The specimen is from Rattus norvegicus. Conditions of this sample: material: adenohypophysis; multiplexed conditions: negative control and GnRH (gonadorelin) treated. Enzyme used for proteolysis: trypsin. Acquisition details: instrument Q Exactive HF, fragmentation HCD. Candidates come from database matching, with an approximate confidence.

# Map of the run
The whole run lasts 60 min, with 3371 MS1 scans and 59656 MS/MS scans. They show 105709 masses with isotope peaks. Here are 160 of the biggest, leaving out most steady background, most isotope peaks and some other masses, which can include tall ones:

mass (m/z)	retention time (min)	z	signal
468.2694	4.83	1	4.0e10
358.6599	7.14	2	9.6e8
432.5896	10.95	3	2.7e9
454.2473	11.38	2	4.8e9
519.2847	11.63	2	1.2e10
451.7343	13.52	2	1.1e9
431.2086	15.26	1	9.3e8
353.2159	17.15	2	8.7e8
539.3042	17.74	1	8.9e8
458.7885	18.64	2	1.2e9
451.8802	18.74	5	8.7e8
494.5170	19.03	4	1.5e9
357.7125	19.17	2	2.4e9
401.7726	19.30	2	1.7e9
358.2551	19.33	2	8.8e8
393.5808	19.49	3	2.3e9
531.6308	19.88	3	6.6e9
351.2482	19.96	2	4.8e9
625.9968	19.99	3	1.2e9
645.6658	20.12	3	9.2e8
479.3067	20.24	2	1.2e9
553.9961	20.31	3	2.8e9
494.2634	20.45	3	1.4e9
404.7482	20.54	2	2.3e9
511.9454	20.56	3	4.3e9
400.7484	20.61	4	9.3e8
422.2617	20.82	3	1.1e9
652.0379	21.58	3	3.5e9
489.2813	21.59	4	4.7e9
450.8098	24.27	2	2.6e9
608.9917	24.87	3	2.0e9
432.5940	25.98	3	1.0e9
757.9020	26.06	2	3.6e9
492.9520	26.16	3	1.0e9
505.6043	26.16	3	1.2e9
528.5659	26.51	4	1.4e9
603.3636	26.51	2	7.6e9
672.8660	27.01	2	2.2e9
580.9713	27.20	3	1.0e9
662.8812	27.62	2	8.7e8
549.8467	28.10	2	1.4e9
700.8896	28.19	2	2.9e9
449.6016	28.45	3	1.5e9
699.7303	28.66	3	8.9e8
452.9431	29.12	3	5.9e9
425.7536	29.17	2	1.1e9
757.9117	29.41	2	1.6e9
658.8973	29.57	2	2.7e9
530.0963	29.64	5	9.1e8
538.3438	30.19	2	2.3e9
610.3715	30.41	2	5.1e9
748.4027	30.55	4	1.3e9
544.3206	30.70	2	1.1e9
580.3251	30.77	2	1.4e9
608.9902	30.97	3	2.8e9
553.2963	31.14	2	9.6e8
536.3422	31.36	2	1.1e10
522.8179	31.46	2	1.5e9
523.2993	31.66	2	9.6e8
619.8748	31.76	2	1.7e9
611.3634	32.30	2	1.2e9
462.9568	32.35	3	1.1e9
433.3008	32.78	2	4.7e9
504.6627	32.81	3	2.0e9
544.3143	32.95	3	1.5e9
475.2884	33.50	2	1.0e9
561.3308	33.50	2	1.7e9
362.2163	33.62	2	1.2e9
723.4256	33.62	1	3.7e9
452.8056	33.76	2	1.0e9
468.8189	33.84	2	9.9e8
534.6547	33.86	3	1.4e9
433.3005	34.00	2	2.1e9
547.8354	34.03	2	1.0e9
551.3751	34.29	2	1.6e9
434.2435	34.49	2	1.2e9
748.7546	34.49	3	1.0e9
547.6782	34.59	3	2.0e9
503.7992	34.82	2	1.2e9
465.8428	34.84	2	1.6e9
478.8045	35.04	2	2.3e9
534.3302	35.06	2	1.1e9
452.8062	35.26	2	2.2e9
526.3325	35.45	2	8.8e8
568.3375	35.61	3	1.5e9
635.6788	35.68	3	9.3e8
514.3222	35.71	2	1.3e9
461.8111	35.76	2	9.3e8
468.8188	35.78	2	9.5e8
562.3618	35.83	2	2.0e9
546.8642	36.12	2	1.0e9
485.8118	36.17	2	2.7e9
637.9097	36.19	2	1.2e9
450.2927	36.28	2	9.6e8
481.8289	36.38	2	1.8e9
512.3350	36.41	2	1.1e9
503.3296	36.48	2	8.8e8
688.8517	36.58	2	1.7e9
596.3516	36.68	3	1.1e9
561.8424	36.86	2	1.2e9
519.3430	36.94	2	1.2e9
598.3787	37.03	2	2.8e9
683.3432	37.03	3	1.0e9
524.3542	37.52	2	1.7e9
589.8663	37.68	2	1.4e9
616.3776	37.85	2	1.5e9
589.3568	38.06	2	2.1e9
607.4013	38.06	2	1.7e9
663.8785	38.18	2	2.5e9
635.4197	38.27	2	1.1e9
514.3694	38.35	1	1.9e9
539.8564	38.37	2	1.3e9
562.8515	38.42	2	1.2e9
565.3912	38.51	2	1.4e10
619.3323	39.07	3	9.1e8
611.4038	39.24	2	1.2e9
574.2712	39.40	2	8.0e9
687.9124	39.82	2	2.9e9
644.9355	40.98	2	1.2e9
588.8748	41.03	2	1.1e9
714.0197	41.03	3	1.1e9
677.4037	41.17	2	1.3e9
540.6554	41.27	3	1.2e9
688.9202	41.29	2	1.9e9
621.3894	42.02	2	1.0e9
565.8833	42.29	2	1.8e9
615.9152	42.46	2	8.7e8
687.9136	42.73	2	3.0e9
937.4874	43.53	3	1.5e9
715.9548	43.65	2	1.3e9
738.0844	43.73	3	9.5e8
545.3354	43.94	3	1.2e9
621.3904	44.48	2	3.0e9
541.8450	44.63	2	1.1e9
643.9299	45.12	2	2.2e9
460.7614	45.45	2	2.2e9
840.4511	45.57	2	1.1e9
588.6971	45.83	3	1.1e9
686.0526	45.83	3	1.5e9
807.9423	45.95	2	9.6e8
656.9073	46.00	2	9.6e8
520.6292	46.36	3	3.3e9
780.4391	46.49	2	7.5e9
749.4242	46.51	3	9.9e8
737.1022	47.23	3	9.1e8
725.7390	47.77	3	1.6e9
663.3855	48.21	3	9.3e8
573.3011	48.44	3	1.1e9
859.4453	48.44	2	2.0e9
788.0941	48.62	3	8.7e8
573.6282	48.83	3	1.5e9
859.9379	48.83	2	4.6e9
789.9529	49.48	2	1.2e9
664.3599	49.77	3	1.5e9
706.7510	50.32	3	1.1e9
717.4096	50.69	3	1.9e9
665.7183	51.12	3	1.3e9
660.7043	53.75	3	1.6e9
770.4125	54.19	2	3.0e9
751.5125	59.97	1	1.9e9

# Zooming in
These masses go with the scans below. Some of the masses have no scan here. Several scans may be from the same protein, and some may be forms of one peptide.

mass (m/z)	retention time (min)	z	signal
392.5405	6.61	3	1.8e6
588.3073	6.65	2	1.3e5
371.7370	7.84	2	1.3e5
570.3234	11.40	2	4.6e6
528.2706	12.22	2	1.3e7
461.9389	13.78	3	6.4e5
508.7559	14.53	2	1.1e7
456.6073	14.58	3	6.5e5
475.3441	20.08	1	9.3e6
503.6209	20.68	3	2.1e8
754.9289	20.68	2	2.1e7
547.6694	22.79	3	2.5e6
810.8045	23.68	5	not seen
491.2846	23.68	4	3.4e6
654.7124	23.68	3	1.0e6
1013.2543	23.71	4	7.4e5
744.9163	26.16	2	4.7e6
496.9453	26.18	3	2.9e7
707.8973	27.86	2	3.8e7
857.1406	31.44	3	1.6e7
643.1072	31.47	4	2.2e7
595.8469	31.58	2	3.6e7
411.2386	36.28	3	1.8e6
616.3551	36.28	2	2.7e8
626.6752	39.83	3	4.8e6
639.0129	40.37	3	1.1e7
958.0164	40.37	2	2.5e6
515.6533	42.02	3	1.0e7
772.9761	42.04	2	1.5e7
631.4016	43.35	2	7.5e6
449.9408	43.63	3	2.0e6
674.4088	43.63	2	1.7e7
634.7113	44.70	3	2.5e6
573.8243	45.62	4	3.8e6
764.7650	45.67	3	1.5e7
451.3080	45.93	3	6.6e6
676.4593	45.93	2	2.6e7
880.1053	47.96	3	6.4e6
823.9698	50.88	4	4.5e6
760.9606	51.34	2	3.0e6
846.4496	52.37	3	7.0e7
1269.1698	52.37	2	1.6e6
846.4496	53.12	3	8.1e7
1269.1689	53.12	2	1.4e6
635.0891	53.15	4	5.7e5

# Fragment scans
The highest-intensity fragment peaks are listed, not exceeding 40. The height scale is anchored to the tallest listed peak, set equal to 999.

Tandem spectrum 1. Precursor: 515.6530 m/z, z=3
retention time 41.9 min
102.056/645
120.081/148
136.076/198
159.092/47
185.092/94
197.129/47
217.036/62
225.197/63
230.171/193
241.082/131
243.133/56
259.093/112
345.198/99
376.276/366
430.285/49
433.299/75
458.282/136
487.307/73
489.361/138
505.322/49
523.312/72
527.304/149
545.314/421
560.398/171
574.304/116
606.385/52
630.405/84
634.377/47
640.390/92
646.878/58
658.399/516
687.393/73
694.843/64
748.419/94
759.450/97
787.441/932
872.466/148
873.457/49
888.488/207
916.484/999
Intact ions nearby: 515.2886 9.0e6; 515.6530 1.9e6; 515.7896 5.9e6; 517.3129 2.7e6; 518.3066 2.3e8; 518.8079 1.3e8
Leading candidate: [TMT6plex]-AGDTLQGIALK[TMT6plex], high, 90%
Fragment annotation: 230.17 tag ion; 376.28 y1; 489.36 y2; 560.40 y3; 574.30 b4; 687.39 b5; 872.47 b7

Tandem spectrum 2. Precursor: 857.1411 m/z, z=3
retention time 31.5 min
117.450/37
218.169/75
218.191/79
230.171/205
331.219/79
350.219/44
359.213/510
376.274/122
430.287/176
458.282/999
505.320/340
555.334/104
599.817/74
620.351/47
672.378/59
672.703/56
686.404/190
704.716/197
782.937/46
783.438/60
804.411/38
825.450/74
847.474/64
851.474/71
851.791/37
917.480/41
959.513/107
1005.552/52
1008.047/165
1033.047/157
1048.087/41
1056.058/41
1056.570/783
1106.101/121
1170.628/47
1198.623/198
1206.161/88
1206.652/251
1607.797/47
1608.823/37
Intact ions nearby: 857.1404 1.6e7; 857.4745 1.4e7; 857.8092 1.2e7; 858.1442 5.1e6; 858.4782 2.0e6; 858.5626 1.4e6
Leading candidate: [TMT6plex]-EVPPPQQPLRPPSPAEDEK[TMT6plex], very high, 99%
Fragment annotation: 230.17 tag ion; 331.22 a1; 359.21 b1; 376.27 y1; 430.29 a2; 458.28 b2; 505.32 y2; 555.33 b3; 599.82 y9++; 620.35 y3; 686.40 b10++; 704.72 y17+++; 782.94 y12++; 783.44 y12++ 13C; 851.47 p-NH3+++; 917.48 y6; 959.51 y15++; 1005.55 b7; 1008.05 y16++; 1033.05 b17++; 1056.57 y17++; 1106.10 y18++; 1198.62 y9

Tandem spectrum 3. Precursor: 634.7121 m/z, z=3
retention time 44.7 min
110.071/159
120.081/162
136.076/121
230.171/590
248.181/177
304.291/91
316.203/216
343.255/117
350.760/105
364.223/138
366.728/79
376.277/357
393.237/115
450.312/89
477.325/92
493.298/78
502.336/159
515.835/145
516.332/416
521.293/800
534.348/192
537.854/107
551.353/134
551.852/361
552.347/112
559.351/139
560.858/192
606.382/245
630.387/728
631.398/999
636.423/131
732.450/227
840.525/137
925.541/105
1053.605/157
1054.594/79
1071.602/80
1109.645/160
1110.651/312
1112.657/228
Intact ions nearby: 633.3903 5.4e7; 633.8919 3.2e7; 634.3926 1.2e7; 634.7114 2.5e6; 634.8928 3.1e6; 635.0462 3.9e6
Leading candidate: [TMT6plex]-VMVAPLSGSVTPGTK[TMT6plex], very high, 99%
Fragment annotation: 230.17 tag ion; 316.20 y4++; 366.73 y5++; 376.28 y1; 477.33 y2; 516.33 y3-H2O; 534.35 y3; 559.35 b3; 630.39 b4; 631.40 y4; 732.45 y5; 840.53 b6; 1053.61 b9-H2O; 1071.60 b9

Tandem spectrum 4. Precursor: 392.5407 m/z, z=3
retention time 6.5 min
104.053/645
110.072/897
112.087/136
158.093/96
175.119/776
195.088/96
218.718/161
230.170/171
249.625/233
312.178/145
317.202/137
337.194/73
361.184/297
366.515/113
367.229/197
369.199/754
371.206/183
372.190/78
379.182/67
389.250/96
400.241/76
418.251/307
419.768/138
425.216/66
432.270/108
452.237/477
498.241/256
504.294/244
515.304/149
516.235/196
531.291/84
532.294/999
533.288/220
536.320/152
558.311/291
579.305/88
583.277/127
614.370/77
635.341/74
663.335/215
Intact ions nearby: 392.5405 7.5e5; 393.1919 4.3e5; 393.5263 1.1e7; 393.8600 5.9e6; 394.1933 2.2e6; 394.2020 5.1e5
Leading candidate: [TMT6plex]-TTM[Oxidation]VHGER, very high, 99%
Fragment annotation: 104.05 imm(M); 110.07 imm(H); 112.09 imm(R-NH3); 158.09 y1-NH3; 175.12 y1; 230.17 tag ion; 249.63 y4++; 361.18 y3; 371.21 p-CH4SO+++; 432.27 b2; 498.24 y4; 515.30 b3-CH4SO; 579.31 b3; 614.37 b4-CH4SO

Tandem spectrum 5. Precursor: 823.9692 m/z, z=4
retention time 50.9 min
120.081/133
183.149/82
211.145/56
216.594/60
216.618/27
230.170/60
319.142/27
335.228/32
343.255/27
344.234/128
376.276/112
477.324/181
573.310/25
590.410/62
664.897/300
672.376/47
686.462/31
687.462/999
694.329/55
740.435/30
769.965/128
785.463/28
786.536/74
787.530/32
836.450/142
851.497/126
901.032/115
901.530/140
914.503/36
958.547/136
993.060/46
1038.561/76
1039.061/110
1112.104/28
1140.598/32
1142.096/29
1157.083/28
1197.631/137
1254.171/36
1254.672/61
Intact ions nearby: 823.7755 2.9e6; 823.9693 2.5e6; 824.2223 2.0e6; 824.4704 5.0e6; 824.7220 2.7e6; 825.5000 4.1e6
Leading candidate: [TMT6plex]-DVEVLEGK[TMT6plex]PIYVDC[Carbamidomethyl]FGNLVPLTK[TMT6plex], very high, 99%
Fragment annotation: 120.08 imm(F); 183.15 internal PI-CO; 211.15 internal PI; 230.17 tag ion; 319.14 internal FGN; 335.23 y4-H2O++; 344.23 y4++; 376.28 y1; 477.32 y2; 573.31 b3; 590.41 y3; 664.90 b8++; 672.38 b4; 687.46 y4; 769.97 b10++; 785.46 b5; 786.54 y5; 851.50 b11++; 901.03 b12++; 901.53 b12++ 13C; 914.50 b6; 958.55 b13++; 1038.56 b14++; 1039.06 b14++ 13C; 1112.10 b15++; 1140.60 b16++; 1197.63 b17++; 1254.17 b18++; 1254.67 b18++ 13C

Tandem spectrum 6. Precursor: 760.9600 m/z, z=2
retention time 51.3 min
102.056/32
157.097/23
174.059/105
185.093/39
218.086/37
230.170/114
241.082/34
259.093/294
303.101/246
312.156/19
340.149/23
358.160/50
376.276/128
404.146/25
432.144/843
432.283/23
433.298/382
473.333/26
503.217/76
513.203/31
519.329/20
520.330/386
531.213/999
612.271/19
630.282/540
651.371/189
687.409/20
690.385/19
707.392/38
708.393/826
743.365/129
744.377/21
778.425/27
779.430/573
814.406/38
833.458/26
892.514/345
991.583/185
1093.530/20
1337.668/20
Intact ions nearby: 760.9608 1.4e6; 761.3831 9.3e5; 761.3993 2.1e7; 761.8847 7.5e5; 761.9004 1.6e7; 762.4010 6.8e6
Leading candidate: [TMT6plex]-LDFLDQLAK[TMT6plex], moderate, 65%
Fragment annotation: 230.17 tag ion; 376.28 y1; 833.46 b5

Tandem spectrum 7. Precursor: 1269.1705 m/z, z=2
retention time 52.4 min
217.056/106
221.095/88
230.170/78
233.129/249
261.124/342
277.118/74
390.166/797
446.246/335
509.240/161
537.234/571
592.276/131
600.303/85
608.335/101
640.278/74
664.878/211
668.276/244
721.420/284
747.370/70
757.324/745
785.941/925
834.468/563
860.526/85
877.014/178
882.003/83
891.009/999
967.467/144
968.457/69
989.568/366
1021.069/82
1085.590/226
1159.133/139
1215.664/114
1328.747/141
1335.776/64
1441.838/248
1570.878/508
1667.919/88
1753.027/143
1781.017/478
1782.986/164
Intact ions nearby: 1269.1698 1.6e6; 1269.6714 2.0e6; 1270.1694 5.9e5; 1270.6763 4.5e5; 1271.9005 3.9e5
Leading candidate: [TMT6plex]-TN[Deamidated]GK[TMT6plex]EPELLEPIPYEFMA, very high, 98%
Fragment annotation: 221.10 y2; 230.17 tag ion; 233.13 internal PY-CO; 261.12 internal PY; 277.12 internal EF; 390.17 internal PYE; 446.25 b2; 537.23 internal PYEF; 600.30 internal PIPYE; 668.28 internal PYEFM; 721.42 b9++; 747.37 internal PIPYEF; 757.32 y6; 785.94 b10++; 834.47 b11++; 860.53 b4; 882.00 b12-H2O++; 891.01 b12++; 967.47 y8; 989.57 b5; 1021.07 b14++; 1085.59 b15++; 1159.13 b16++; 1215.66 b7; 1328.75 b8; 1441.84 b9; 1570.88 b10; 1667.92 b11; 1753.03 a12; 1781.02 b12

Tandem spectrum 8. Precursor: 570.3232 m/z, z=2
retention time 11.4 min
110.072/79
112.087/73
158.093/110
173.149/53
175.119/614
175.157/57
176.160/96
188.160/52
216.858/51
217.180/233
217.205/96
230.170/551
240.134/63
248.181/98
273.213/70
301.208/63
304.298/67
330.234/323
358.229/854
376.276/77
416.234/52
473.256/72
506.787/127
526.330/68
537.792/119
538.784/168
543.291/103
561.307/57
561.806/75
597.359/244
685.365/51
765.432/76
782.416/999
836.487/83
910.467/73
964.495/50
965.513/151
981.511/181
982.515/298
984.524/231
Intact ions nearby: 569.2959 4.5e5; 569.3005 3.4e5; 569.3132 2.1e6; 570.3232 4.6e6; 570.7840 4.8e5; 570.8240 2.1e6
Leading candidate: [TMT6plex]-QPAAPAAER, very high, 99%
Fragment annotation: 112.09 imm(R-NH3); 158.09 y1-NH3; 175.12 y1; 230.17 tag ion; 240.13 internal PAA; 330.23 a1; 358.23 b1; 543.29 y5; 561.31 p-H2O++; 561.81 p-NH3++; 597.36 b4; 685.37 y7; 765.43 b6; 782.42 y8; 836.49 b7; 965.51 b8

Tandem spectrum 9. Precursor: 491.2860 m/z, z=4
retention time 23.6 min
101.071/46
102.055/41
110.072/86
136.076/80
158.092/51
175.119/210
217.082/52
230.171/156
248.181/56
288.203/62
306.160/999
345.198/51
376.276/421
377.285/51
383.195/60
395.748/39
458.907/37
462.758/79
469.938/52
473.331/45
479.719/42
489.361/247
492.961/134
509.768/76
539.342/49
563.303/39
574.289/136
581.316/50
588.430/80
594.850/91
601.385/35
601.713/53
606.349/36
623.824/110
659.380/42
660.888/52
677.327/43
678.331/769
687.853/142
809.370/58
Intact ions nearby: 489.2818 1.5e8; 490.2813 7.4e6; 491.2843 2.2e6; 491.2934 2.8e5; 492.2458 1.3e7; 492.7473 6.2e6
Leading candidate: [TMT6plex]-N[Deamidated]GERPPHEVQVIK[TMT6plex], very high, 99%
Fragment annotation: 101.07 imm(Q); 102.06 imm(E); 110.07 imm(H); 230.17 tag ion; 345.20 b1; 376.28 y1; 383.20 b8+++; 458.91 b10+++; 489.36 y2; 509.77 b7++; 574.29 b8++; 588.43 y3; 623.82 b9++; 687.85 b10++

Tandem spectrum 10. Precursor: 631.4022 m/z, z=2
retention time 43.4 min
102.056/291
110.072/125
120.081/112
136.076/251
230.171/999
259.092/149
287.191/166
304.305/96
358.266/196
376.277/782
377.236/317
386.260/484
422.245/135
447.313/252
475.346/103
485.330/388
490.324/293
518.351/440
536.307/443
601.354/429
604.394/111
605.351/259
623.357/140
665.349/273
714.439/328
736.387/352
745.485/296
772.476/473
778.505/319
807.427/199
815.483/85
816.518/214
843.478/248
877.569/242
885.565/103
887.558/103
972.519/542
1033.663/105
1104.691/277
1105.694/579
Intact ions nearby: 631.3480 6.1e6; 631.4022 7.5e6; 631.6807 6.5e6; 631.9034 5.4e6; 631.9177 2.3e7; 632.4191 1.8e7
Leading candidate: [TMT6plex]-FLPAEVK[TMT6plex], moderate, 75%
Fragment annotation: 102.06 imm(E); 120.08 imm(F); 230.17 tag ion; 358.27 y1-H2O; 376.28 y1; 377.24 b1; 475.35 y2; 490.32 b2; 604.39 y3; 772.48 y5; 885.57 y6
Probably co-isolated: [TMT6plex]-TVGNIEELAAEC[Carbamidomethyl]K[TMT6plex], 3+, precursor 631.35. Ions: 536.31 y2; 601.35 b4; 665.35 y3; 714.44 b5; 736.39 y4; 807.43 y5; 843.48 b6; 972.52 b7

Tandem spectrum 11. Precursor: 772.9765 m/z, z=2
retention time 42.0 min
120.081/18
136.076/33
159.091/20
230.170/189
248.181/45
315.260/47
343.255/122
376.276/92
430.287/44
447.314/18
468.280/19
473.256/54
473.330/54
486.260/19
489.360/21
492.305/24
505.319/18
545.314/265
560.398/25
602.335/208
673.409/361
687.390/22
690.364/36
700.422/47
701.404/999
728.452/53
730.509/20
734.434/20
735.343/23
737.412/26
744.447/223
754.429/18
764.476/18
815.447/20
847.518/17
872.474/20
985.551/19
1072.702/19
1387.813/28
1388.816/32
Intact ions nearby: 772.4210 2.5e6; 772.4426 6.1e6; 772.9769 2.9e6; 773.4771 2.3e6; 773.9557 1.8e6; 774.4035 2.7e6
Same neutral mass as scan 1, at another charge and at about the same time. Shared peaks include that scan's b5, b7, y1, y2 and y3.
Leading candidate: [TMT6plex]-AGDTLQGIALK[TMT6plex], high, 90%
Fragment annotation: 230.17 tag ion; 376.28 y1; 473.26 b3; 489.36 y2; 560.40 y3; 687.39 b5; 730.51 y5; 815.45 b6; 872.47 b7; 985.55 b8; 1072.70 y8

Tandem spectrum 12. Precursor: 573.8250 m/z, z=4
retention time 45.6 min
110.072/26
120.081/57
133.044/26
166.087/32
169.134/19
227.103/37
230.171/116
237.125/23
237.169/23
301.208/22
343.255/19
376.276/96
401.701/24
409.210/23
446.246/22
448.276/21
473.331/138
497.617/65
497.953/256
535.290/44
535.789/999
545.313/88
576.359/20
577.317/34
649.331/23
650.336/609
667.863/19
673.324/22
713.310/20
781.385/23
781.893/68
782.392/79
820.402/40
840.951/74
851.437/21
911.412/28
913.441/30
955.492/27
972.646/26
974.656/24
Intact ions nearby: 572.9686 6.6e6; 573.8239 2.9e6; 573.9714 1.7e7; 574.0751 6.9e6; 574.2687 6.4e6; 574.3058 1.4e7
Leading candidate: [TMT6plex]-SEVPPTDIPVPEVTEPK[TMT6plex], high, 90%
Fragment annotation: 230.17 tag ion; 237.17 y2++; 376.28 y1; 446.25 b2; 473.33 y2; 545.31 b3; 955.49 b7

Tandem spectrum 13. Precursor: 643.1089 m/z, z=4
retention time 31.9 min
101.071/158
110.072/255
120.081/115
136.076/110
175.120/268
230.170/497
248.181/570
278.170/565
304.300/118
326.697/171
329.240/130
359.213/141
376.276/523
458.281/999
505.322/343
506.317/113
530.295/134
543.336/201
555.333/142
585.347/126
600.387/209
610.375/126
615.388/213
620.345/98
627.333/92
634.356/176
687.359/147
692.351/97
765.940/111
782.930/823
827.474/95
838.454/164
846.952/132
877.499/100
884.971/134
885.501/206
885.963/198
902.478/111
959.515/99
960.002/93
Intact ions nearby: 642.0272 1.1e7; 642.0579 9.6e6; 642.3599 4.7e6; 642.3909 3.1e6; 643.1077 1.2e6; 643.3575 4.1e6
Same neutral mass as scan 2, in a different charge state and at about the same time. Shared peaks include that scan's b1, b2, b3, y1, y2, y3, y12++ and y15++.
Leading candidate: [TMT6plex]-EVPPPQQPLRPPSPAEDEK[TMT6plex], very high, 99%
Fragment annotation: 101.07 imm(Q); 230.17 tag ion; 359.21 b1; 376.28 y1; 458.28 b2; 505.32 y2; 555.33 b3; 620.35 y3; 782.93 y12++; 846.95 y13++; 877.50 b6; 902.48 y14-NH3++; 959.52 y15++

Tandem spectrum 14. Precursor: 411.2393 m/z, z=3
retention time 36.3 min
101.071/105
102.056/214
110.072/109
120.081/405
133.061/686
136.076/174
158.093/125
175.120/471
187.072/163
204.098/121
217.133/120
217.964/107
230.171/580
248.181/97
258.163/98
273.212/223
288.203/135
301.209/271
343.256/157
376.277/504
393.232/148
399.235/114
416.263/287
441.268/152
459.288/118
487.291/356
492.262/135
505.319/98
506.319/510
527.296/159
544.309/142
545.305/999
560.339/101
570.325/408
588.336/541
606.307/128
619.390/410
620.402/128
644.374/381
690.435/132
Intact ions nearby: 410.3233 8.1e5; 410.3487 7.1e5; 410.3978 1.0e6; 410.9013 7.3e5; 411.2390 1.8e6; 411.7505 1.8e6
Leading candidate: [TMT6plex]-AWTVEQLR, very high, 99%
Fragment annotation: 101.07 imm(Q); 102.06 imm(E); 158.09 y1-NH3; 175.12 y1; 230.17 tag ion; 273.21 a1; 288.20 y2; 301.21 b1; 399.24 y3-NH3; 416.26 y3; 487.29 b2; 527.30 y4-H2O; 545.31 y4; 560.34 a3; 570.33 b3-H2O; 588.34 b3; 644.37 y5

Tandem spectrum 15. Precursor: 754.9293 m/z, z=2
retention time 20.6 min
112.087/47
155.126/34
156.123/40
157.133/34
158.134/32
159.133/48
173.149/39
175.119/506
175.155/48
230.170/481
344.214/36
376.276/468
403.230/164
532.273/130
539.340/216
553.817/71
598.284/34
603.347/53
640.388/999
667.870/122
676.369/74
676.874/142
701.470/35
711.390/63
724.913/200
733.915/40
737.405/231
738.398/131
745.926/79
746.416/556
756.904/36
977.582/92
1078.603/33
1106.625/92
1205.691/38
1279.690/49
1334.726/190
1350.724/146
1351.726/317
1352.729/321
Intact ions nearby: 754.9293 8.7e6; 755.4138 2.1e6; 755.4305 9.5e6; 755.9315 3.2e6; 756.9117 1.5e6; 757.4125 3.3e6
Leading candidate: [TMT6plex]-NK[TMT6plex]FEEVER, very high, 99%
Fragment annotation: 112.09 imm(R-NH3); 175.12 y1; 230.17 tag ion; 344.21 b1; 403.23 y3; 532.27 y4; 553.82 b5++; 603.35 b6++; 667.87 b7++; 701.47 b2; 745.93 p-H2O++; 746.42 p-NH3++; 977.58 b4; 1106.63 b5; 1205.69 b6; 1334.73 b7

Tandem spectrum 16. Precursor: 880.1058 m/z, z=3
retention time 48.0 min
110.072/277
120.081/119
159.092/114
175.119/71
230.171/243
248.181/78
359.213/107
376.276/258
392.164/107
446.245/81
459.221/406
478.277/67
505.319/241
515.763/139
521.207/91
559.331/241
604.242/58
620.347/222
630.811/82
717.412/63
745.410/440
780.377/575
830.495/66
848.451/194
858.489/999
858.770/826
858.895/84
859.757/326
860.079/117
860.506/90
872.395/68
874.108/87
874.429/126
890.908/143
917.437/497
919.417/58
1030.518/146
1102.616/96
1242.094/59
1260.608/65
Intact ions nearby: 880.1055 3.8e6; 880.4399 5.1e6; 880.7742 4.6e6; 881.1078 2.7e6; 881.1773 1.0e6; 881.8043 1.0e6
Leading candidate: [TMT6plex]-ESIWLPFM[Oxidation]ETELHC[Carbamidomethyl]DEK[TMT6plex], very high, 99%
Fragment annotation: 110.07 imm(H); 120.08 imm(F); 159.09 imm(W); 230.17 tag ion; 359.21 b1; 376.28 y1; 392.16 internal PFM[Oxidation]; 446.25 b2; 459.22 y5++; 505.32 y2; 515.76 y6++; 521.21 internal PFM[Oxidation]E; 559.33 b3; 620.35 y3; 630.81 y8++; 717.41 a4; 745.41 b4; 780.38 y4; 830.50 a5; 858.49 b5; 858.77 p-CH4SO+++; 874.11 p-H2O+++; 874.43 p-NH3+++; 890.91 y12++; 917.44 y5; 1030.52 y6; 1102.62 b7; 1260.61 y8

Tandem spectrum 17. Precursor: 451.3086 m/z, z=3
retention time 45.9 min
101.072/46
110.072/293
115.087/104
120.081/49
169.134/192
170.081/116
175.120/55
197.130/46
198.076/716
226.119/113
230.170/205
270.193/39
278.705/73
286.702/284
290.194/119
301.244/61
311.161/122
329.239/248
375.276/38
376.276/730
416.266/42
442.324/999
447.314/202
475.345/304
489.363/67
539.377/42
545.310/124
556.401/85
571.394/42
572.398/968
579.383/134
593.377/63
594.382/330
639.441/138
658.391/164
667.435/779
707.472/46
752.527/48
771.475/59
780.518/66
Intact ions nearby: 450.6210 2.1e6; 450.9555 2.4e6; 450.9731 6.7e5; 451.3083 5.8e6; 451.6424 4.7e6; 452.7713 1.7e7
Leading candidate: [TMT6plex]-VLPQIPVK[TMT6plex], very high, 99%
Fragment annotation: 101.07 imm(Q); 169.13 internal PV-CO; 197.13 internal PV; 226.12 internal PQ; 230.17 tag ion; 286.70 y3++; 301.24 a1; 329.24 b1; 376.28 y1; 442.32 b2; 475.35 y2; 539.38 b3; 572.40 y3; 639.44 a4; 667.44 b4; 752.53 a5; 780.52 b5

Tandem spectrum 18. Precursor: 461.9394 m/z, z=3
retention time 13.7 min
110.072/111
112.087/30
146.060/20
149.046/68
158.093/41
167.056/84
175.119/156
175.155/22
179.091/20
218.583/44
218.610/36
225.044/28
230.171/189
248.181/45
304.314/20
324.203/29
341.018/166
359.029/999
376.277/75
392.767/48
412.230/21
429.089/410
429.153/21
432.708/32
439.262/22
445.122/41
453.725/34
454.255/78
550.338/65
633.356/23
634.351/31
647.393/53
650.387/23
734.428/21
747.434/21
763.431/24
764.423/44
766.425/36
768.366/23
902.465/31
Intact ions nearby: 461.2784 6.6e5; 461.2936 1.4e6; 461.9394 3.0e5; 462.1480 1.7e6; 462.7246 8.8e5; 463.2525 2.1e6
Leading candidate: [TMT6plex]-HSPVSPSSK[TMT6plex], high, 90%
Fragment annotation: 110.07 imm(H); 230.17 tag ion; 324.20 y4++; 376.28 y1; 454.26 b2; 550.34 y3; 647.39 y4; 650.39 b4; 734.43 y5

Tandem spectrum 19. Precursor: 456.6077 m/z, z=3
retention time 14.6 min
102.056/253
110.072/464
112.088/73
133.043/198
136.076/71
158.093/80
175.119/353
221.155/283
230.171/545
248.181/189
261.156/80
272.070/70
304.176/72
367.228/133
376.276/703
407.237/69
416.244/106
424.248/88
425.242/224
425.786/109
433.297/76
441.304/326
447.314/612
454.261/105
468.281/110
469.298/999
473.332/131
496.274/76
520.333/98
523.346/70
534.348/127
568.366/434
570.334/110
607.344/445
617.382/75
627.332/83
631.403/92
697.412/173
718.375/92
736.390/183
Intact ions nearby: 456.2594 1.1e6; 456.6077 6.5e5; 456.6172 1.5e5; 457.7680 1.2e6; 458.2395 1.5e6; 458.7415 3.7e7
Leading candidate: [TMT6plex]-HSPVSPSAK[TMT6plex], moderate, 80% or [TMT6plex]-HTPVSPSGK[TMT6plex], very low, 15%
The evidence is split between these peptides.
Fragment annotation, assuming the first: 110.07 imm(H); 230.17 tag ion; 367.23 b1; 376.28 y1; 447.31 y2; 454.26 b2; 534.35 y3; 631.40 y4

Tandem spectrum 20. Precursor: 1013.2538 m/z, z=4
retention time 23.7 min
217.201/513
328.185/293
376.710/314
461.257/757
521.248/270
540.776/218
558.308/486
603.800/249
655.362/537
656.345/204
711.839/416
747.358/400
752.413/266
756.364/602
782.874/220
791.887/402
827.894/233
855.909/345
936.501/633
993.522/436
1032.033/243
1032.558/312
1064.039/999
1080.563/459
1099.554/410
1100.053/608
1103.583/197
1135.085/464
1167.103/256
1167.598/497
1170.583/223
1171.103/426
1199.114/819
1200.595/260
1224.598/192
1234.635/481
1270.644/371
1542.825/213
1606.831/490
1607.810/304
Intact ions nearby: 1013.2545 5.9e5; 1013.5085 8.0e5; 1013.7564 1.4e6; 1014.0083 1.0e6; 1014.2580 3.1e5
Leading candidate: [TMT6plex]-SSGPPPPSGSSGSEAAAGAAAPASQHPATGTGAVQTEAM[Oxidation]K[TMT6plex], high, 90%
Fragment annotation: 461.26 b3; 521.25 internal PASQH; 558.31 b4; 655.36 b5; 752.41 b6; 936.50 b8; 993.52 b9; 1064.04 y19++; 1080.56 b10; 1099.55 y20++; 1100.05 y20++ 13C; 1135.09 y21++; 1167.10 y23-CH4SO++; 1167.60 b11; 1170.58 y22++; 1199.11 y23++; 1224.60 b12; 1234.64 y24++; 1542.83 y14-CH4SO; 1606.83 y14

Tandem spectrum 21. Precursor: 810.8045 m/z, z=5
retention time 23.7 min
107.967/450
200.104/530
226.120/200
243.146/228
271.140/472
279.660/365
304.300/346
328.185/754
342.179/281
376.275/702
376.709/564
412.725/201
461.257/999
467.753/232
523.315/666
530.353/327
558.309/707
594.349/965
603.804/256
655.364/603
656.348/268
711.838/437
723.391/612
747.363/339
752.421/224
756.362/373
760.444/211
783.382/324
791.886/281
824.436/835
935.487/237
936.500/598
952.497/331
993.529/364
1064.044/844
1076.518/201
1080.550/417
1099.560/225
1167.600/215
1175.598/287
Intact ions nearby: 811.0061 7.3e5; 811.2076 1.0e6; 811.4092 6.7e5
Same neutral mass as scan 20, in a different charge state and at about the same time. Shared peaks include scan 20's b5, b6, b8, b9, b10, b11, y19++ and y20++.
Leading candidate: [TMT6plex]-SSGPPPPSGSSGSEAAAGAAAPASQHPATGTGAVQTEAM[Oxidation]K[TMT6plex], high, 90%
Fragment annotation: 200.10 internal AAG; 271.14 internal AAAG; 376.28 y1; 412.73 y5++; 461.26 b3; 467.75 y6-H2O++; 523.32 y2; 530.35 y3-CH4SO; 558.31 b4; 594.35 y3; 655.36 b5; 723.39 y4; 752.42 b6; 760.44 y5-CH4SO; 824.44 y5; 935.49 y6-NH3; 936.50 b8; 952.50 y6; 993.53 b9; 1064.04 y19++; 1080.55 b10; 1099.56 y20++; 1167.60 b11

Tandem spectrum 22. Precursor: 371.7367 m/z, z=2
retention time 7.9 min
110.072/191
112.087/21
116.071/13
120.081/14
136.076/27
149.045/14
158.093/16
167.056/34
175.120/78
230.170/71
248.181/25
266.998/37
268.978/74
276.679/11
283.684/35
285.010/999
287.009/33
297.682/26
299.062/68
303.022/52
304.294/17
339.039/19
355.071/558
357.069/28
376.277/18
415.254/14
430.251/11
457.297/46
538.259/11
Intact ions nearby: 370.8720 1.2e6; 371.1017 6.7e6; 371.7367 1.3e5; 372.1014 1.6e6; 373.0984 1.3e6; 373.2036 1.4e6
Leading candidate: none found

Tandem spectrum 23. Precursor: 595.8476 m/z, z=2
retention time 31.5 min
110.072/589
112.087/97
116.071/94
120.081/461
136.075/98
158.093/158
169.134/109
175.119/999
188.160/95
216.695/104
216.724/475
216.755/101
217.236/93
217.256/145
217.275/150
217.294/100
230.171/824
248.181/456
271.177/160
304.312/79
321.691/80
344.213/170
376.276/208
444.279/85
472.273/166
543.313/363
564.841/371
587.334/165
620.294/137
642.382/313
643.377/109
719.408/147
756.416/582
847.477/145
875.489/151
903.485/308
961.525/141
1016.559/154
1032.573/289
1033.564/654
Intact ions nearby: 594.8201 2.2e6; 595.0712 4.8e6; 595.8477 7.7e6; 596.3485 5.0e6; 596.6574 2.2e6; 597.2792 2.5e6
Leading candidate: [TMT6plex]-NQAVNFLR, very high, 99%
Fragment annotation: 112.09 imm(R-NH3); 120.08 imm(F); 158.09 y1-NH3; 175.12 y1; 230.17 tag ion; 271.18 y2-NH3; 344.21 b1; 444.28 a2; 472.27 b2; 543.31 b3; 587.33 p-NH3++; 642.38 b4; 719.41 y6; 756.42 b5; 847.48 y7; 875.49 a6; 903.49 b6; 1016.56 b7

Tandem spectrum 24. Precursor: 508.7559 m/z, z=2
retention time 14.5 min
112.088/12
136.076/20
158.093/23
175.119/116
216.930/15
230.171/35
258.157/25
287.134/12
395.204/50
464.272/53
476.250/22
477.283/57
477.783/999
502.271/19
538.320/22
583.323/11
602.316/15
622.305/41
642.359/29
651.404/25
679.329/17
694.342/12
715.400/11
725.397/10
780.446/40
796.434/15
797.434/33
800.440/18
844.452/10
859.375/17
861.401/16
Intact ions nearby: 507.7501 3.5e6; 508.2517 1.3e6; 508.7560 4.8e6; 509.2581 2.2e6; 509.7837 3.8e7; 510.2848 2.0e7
Leading candidate: [TMT6plex]-GGYDGYR, high, 90%
Fragment annotation: 112.09 imm(R-NH3); 136.08 imm(Y); 158.09 y1-NH3; 175.12 y1; 230.17 tag ion; 395.20 y3; 622.31 b4; 679.33 b5

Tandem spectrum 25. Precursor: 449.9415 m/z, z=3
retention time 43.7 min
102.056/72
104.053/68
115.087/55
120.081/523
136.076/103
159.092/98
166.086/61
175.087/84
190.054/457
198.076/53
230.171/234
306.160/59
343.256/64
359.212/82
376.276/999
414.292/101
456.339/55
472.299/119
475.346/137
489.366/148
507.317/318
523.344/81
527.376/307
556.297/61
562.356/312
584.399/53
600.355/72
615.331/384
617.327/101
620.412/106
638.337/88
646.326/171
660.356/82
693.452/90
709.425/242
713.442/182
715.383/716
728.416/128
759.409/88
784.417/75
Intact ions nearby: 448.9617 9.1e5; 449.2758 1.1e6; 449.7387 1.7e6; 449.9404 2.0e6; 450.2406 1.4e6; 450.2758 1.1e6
Leading candidate: [TMT6plex]-NGVDLLMK[TMT6plex], very high, 99%
Fragment annotation: 104.05 imm(M); 230.17 tag ion; 376.28 y1; 507.32 y2; 615.33 b4; 728.42 b5

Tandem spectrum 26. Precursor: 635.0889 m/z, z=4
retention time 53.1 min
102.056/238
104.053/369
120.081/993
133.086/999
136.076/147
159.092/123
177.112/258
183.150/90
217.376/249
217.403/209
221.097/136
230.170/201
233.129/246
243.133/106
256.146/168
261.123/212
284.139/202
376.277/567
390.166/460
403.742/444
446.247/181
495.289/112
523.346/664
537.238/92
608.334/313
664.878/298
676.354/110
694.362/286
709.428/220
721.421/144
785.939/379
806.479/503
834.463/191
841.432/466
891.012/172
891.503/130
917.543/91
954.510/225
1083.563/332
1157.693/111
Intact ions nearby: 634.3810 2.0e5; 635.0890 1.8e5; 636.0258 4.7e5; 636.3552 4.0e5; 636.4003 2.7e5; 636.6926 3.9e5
Same neutral mass as scan 7, in a different charge state. Shared peaks include that scan's b2, b9++, b10++, b11++, b12++ and y2.
Leading candidate: [TMT6plex]-TN[Deamidated]GK[TMT6plex]EPELLEPIPYEFMA, high, 95%
Fragment annotation: 102.06 imm(E); 104.05 imm(M); 120.08 imm(F); 136.08 imm(Y); 221.10 y2; 230.17 tag ion; 390.17 internal PYE; 446.25 b2; 495.29 b5++; 537.24 internal PYEF; 608.33 b7++; 664.88 b8++; 721.42 b9++; 785.94 b10++; 834.46 b11++; 891.01 b12++

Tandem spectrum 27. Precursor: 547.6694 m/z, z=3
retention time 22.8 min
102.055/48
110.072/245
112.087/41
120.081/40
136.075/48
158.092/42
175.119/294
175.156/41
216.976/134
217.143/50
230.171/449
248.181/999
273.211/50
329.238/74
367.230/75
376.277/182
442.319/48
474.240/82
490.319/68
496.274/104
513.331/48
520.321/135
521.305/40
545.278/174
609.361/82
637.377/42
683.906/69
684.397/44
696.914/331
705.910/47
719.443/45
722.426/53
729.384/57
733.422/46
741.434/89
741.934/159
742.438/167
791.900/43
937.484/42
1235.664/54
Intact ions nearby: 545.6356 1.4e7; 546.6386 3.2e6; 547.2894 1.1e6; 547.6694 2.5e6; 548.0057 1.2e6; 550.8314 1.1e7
Leading candidate: [TMT6plex]-HELQK[TMT6plex]TRNR as its M+1 isotope, high, 90%
Fragment annotation: 102.06 imm(E); 110.07 imm(H); 112.09 imm(R-NH3); 158.09 y1-NH3; 175.12 y1; 230.17 tag ion; 367.23 b1; 496.27 b2; 609.36 b3; 637.38 y8++; 733.42 b8++

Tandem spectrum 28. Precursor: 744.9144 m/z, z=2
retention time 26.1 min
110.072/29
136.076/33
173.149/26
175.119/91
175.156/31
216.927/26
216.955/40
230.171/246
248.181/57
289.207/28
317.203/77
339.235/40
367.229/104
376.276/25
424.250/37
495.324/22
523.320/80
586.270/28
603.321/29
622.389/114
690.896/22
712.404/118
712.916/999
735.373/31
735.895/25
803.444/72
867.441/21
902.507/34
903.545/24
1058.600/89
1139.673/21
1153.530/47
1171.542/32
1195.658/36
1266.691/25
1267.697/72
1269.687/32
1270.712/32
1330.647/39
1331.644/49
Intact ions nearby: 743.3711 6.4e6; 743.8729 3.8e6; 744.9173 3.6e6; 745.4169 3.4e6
Leading candidate: [TMT6plex]-HGVVPLATYM[Oxidation]R, very high, 99%
Fragment annotation: 110.07 imm(H); 136.08 imm(Y); 175.12 y1; 230.17 tag ion; 339.24 a1; 367.23 b1; 424.25 b2; 495.32 a3; 523.32 b3; 586.27 y4; 622.39 b4; 712.92 p-CH4SO++; 803.44 y7-CH4SO; 867.44 y7; 902.51 y8-CH4SO; 1058.60 y10-CH4SO

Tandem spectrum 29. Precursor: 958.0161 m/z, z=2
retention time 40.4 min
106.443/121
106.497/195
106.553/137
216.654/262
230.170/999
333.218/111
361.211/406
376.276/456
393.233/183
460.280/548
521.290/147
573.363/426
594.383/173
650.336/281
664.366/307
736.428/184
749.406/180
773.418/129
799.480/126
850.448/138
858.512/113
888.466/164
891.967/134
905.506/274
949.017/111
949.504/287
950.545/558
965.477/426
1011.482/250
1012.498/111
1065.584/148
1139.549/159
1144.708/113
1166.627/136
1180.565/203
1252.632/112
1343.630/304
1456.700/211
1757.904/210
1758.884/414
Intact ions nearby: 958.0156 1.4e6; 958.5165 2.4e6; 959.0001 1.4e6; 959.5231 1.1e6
Leading candidate: [TMT6plex]-YQEVTN[Deamidated]NLEFAK[TMT6plex], very high, 99%
Fragment annotation: 230.17 tag ion; 376.28 y1; 393.23 b1; 521.29 b2; 594.38 y3; 650.34 b3; 749.41 b4; 850.45 b5; 949.02 p-H2O++; 949.50 p-NH3++; 950.55 y6; 965.48 b6; 1065.58 y7; 1166.63 y8

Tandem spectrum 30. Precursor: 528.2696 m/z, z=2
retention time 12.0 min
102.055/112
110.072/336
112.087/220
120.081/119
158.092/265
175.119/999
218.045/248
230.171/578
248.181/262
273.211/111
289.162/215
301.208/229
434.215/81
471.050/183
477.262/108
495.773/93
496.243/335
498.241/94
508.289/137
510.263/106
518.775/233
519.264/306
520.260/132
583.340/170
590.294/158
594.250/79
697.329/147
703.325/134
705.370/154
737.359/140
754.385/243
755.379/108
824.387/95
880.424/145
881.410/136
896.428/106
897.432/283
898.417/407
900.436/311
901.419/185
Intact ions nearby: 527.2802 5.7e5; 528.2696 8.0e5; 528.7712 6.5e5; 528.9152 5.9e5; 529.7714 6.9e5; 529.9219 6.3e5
Leading candidate: [TMT6plex]-EGSSFSGR, high, 95%
Fragment annotation: 102.06 imm(E); 112.09 imm(R-NH3); 120.08 imm(F); 158.09 y1-NH3; 175.12 y1; 519.26 p-H2O++; 590.29 b4; 697.33 y7; 737.36 b5; 824.39 b6; 881.41 b7

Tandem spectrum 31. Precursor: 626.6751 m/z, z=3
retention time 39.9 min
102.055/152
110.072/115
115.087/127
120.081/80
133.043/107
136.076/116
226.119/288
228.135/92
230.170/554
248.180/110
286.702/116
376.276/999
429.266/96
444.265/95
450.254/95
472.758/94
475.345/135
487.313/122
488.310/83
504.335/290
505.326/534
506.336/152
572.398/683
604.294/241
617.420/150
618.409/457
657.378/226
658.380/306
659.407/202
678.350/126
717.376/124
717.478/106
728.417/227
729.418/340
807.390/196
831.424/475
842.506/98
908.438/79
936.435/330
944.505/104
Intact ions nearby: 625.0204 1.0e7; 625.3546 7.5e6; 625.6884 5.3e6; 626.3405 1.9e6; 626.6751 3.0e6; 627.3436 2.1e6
Leading candidate: [TMT6plex]-YGPMEEPQVIEK[TMT6plex], very high, 99%
Fragment annotation: 102.06 imm(E); 136.08 imm(Y); 230.17 tag ion; 376.28 y1; 450.25 b2; 487.31 y2-H2O; 505.33 y2; 618.41 y3; 678.35 b4; 717.48 y4; 807.39 b5; 908.44 a6; 936.44 b6
Probably co-isolated: [TMT6plex]-VDC[Carbamidomethyl]LNINC[Carbamidomethyl]SPVK[TMT6plex], 3+, precursor 626.34. Ions: 444.27 b2; 475.35 y2; 572.40 y3; 604.29 b3; 831.42 b5; 944.51 b6

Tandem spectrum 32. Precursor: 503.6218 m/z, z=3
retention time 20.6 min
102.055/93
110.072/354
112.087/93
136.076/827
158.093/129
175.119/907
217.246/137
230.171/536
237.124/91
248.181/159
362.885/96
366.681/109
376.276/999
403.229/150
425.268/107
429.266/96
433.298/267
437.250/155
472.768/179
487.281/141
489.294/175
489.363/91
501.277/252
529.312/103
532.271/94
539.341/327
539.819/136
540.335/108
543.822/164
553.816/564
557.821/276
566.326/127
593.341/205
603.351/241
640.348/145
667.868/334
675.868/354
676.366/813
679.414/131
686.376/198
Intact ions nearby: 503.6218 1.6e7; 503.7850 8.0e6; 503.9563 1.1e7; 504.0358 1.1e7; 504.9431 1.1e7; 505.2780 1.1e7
The same neutral mass as scan 15, at another charge and at about the same time. Shared peaks include scan 15's b5++, b6++, b7++, y1, y3 and y4.
Leading candidate: [TMT6plex]-NK[TMT6plex]FEEVER, very high, 98%
Fragment annotation: 102.06 imm(E); 112.09 imm(R-NH3); 158.09 y1-NH3; 175.12 y1; 230.17 tag ion; 403.23 y3; 489.29 b4++; 532.27 y4; 553.82 b5++; 603.35 b6++; 667.87 b7++

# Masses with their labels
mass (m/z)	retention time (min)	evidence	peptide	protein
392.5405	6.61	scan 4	[TMT6plex]-TTM[Oxidation]VHGER	Ank2
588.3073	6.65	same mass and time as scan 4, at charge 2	[TMT6plex]-TTM[Oxidation]VHGER	Ank2
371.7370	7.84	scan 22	unassigned	-
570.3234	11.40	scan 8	[TMT6plex]-QPAAPAAER	Bptf
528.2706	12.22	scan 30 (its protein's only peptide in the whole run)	[TMT6plex]-EGSSFSGR	Apmap (rests on one peptide)
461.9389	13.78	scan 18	[TMT6plex]-HSPVSPSSK[TMT6plex]	Ank2
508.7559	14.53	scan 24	[TMT6plex]-GGYDGYR	Caprin1
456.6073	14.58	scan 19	[TMT6plex]-HSPVSPSAK[TMT6plex] (uncertain)	Ank2, if the peptide is right
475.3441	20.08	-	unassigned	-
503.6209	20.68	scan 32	[TMT6plex]-NK[TMT6plex]FEEVER	Prkcsh
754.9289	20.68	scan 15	[TMT6plex]-NK[TMT6plex]FEEVER	Prkcsh
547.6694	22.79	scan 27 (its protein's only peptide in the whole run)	[TMT6plex]-HELQK[TMT6plex]TRNR as its M+1 isotope	Ly49i5 (rests on one peptide)
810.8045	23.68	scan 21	[TMT6plex]-SSGPPPPSGSSGSEAAAGAAAPASQHPATGTGAVQTEAM[Oxidation]K[TMT6plex]	Caprin1
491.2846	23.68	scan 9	[TMT6plex]-N[Deamidated]GERPPHEVQVIK[TMT6plex]	Aqr
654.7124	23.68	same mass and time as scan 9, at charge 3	[TMT6plex]-N[Deamidated]GERPPHEVQVIK[TMT6plex]	Aqr
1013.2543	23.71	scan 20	[TMT6plex]-SSGPPPPSGSSGSEAAAGAAAPASQHPATGTGAVQTEAM[Oxidation]K[TMT6plex]	Caprin1
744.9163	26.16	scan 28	[TMT6plex]-HGVVPLATYM[Oxidation]R	Rpl21
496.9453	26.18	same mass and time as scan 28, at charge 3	[TMT6plex]-HGVVPLATYM[Oxidation]R	Rpl21
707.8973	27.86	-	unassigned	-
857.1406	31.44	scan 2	[TMT6plex]-EVPPPQQPLRPPSPAEDEK[TMT6plex]	Prkcsh
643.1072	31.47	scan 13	[TMT6plex]-EVPPPQQPLRPPSPAEDEK[TMT6plex]	Prkcsh
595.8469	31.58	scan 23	[TMT6plex]-NQAVNFLR	Chmp1b
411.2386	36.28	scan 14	[TMT6plex]-AWTVEQLR	Fkbp3
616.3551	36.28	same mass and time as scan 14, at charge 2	[TMT6plex]-AWTVEQLR	Fkbp3
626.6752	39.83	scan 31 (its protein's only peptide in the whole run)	[TMT6plex]-YGPMEEPQVIEK[TMT6plex]	Gpx4 (rests on one peptide)
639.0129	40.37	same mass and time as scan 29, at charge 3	[TMT6plex]-YQEVTN[Deamidated]NLEFAK[TMT6plex]	Caprin1
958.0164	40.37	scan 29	[TMT6plex]-YQEVTN[Deamidated]NLEFAK[TMT6plex]	Caprin1
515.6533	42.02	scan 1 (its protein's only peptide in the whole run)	[TMT6plex]-AGDTLQGIALK[TMT6plex]	Lysmd2 (rests on one peptide)
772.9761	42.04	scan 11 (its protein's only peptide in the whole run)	[TMT6plex]-AGDTLQGIALK[TMT6plex]	Lysmd2 (rests on one peptide)
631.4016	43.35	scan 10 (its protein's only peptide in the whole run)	[TMT6plex]-FLPAEVK[TMT6plex] (uncertain)	Wiz, if the peptide is right (rests on one peptide)
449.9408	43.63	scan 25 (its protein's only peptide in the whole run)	[TMT6plex]-NGVDLLMK[TMT6plex]	Arpc5 (rests on one peptide)
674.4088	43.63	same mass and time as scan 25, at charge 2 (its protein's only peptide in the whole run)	[TMT6plex]-NGVDLLMK[TMT6plex]	Arpc5 (rests on one peptide)
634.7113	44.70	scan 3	[TMT6plex]-VMVAPLSGSVTPGTK[TMT6plex]	Bptf
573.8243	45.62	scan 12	[TMT6plex]-SEVPPTDIPVPEVTEPK[TMT6plex]	Prkcsh
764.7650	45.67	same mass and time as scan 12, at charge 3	[TMT6plex]-SEVPPTDIPVPEVTEPK[TMT6plex]	Prkcsh
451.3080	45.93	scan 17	[TMT6plex]-VLPQIPVK[TMT6plex]	Amdhd2
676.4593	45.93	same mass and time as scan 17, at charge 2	[TMT6plex]-VLPQIPVK[TMT6plex]	Amdhd2
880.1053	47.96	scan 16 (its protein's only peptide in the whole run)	[TMT6plex]-ESIWLPFM[Oxidation]ETELHC[Carbamidomethyl]DEK[TMT6plex]	Rbbp9 (rests on one peptide)
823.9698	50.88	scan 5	[TMT6plex]-DVEVLEGK[TMT6plex]PIYVDC[Carbamidomethyl]FGNLVPLTK[TMT6plex]	Ank2
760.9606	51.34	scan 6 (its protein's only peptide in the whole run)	[TMT6plex]-LDFLDQLAK[TMT6plex] (uncertain)	Kdm5a, if the peptide is right (rests on one peptide)
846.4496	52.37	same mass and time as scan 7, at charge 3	[TMT6plex]-TN[Deamidated]GK[TMT6plex]EPELLEPIPYEFMA	Rpl21
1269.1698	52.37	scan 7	[TMT6plex]-TN[Deamidated]GK[TMT6plex]EPELLEPIPYEFMA	Rpl21
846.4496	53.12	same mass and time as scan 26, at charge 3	[TMT6plex]-TN[Deamidated]GK[TMT6plex]EPELLEPIPYEFMA	Rpl21
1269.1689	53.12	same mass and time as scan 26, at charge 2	[TMT6plex]-TN[Deamidated]GK[TMT6plex]EPELLEPIPYEFMA	Rpl21
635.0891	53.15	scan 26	[TMT6plex]-TN[Deamidated]GK[TMT6plex]EPELLEPIPYEFMA	Rpl21

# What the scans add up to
- Scans 2, 12, 13, 15 and 32: 3 peptides of Glucosidase 2 subunit beta (Prkcsh, F7EM53). These scans cover residues 281-297, 334-352 and 372-379 of its 525 residues.
- Scans 3 and 8: 2 peptides of Bromodomain PHD finger transcription factor (Bptf, A0A8I5ZVH2). These scans cover residues 11-19 and 2086-2100 of its 3111 residues.
- Scans 4, 5 and 18: 3 peptides of Ankyrin 2 (Ank2, A0A0G2KAS9). These scans cover residues 1387-1409, 1851-1859 and 3979-3986 of its 4013 residues. Scan 19 may belong here too.
- Scans 7, 26 and 28: 2 peptides of Large ribosomal subunit protein eL21 (Rpl21, P20280). These scans cover residues 22-32 and 143-160 of its 160 residues.
- Scans 20, 21, 24 and 29: 3 peptides of Caprin-1 (Caprin1, Q5M9G3). These scans cover residues 14-53, 97-108 and 632-638 of its 707 residues.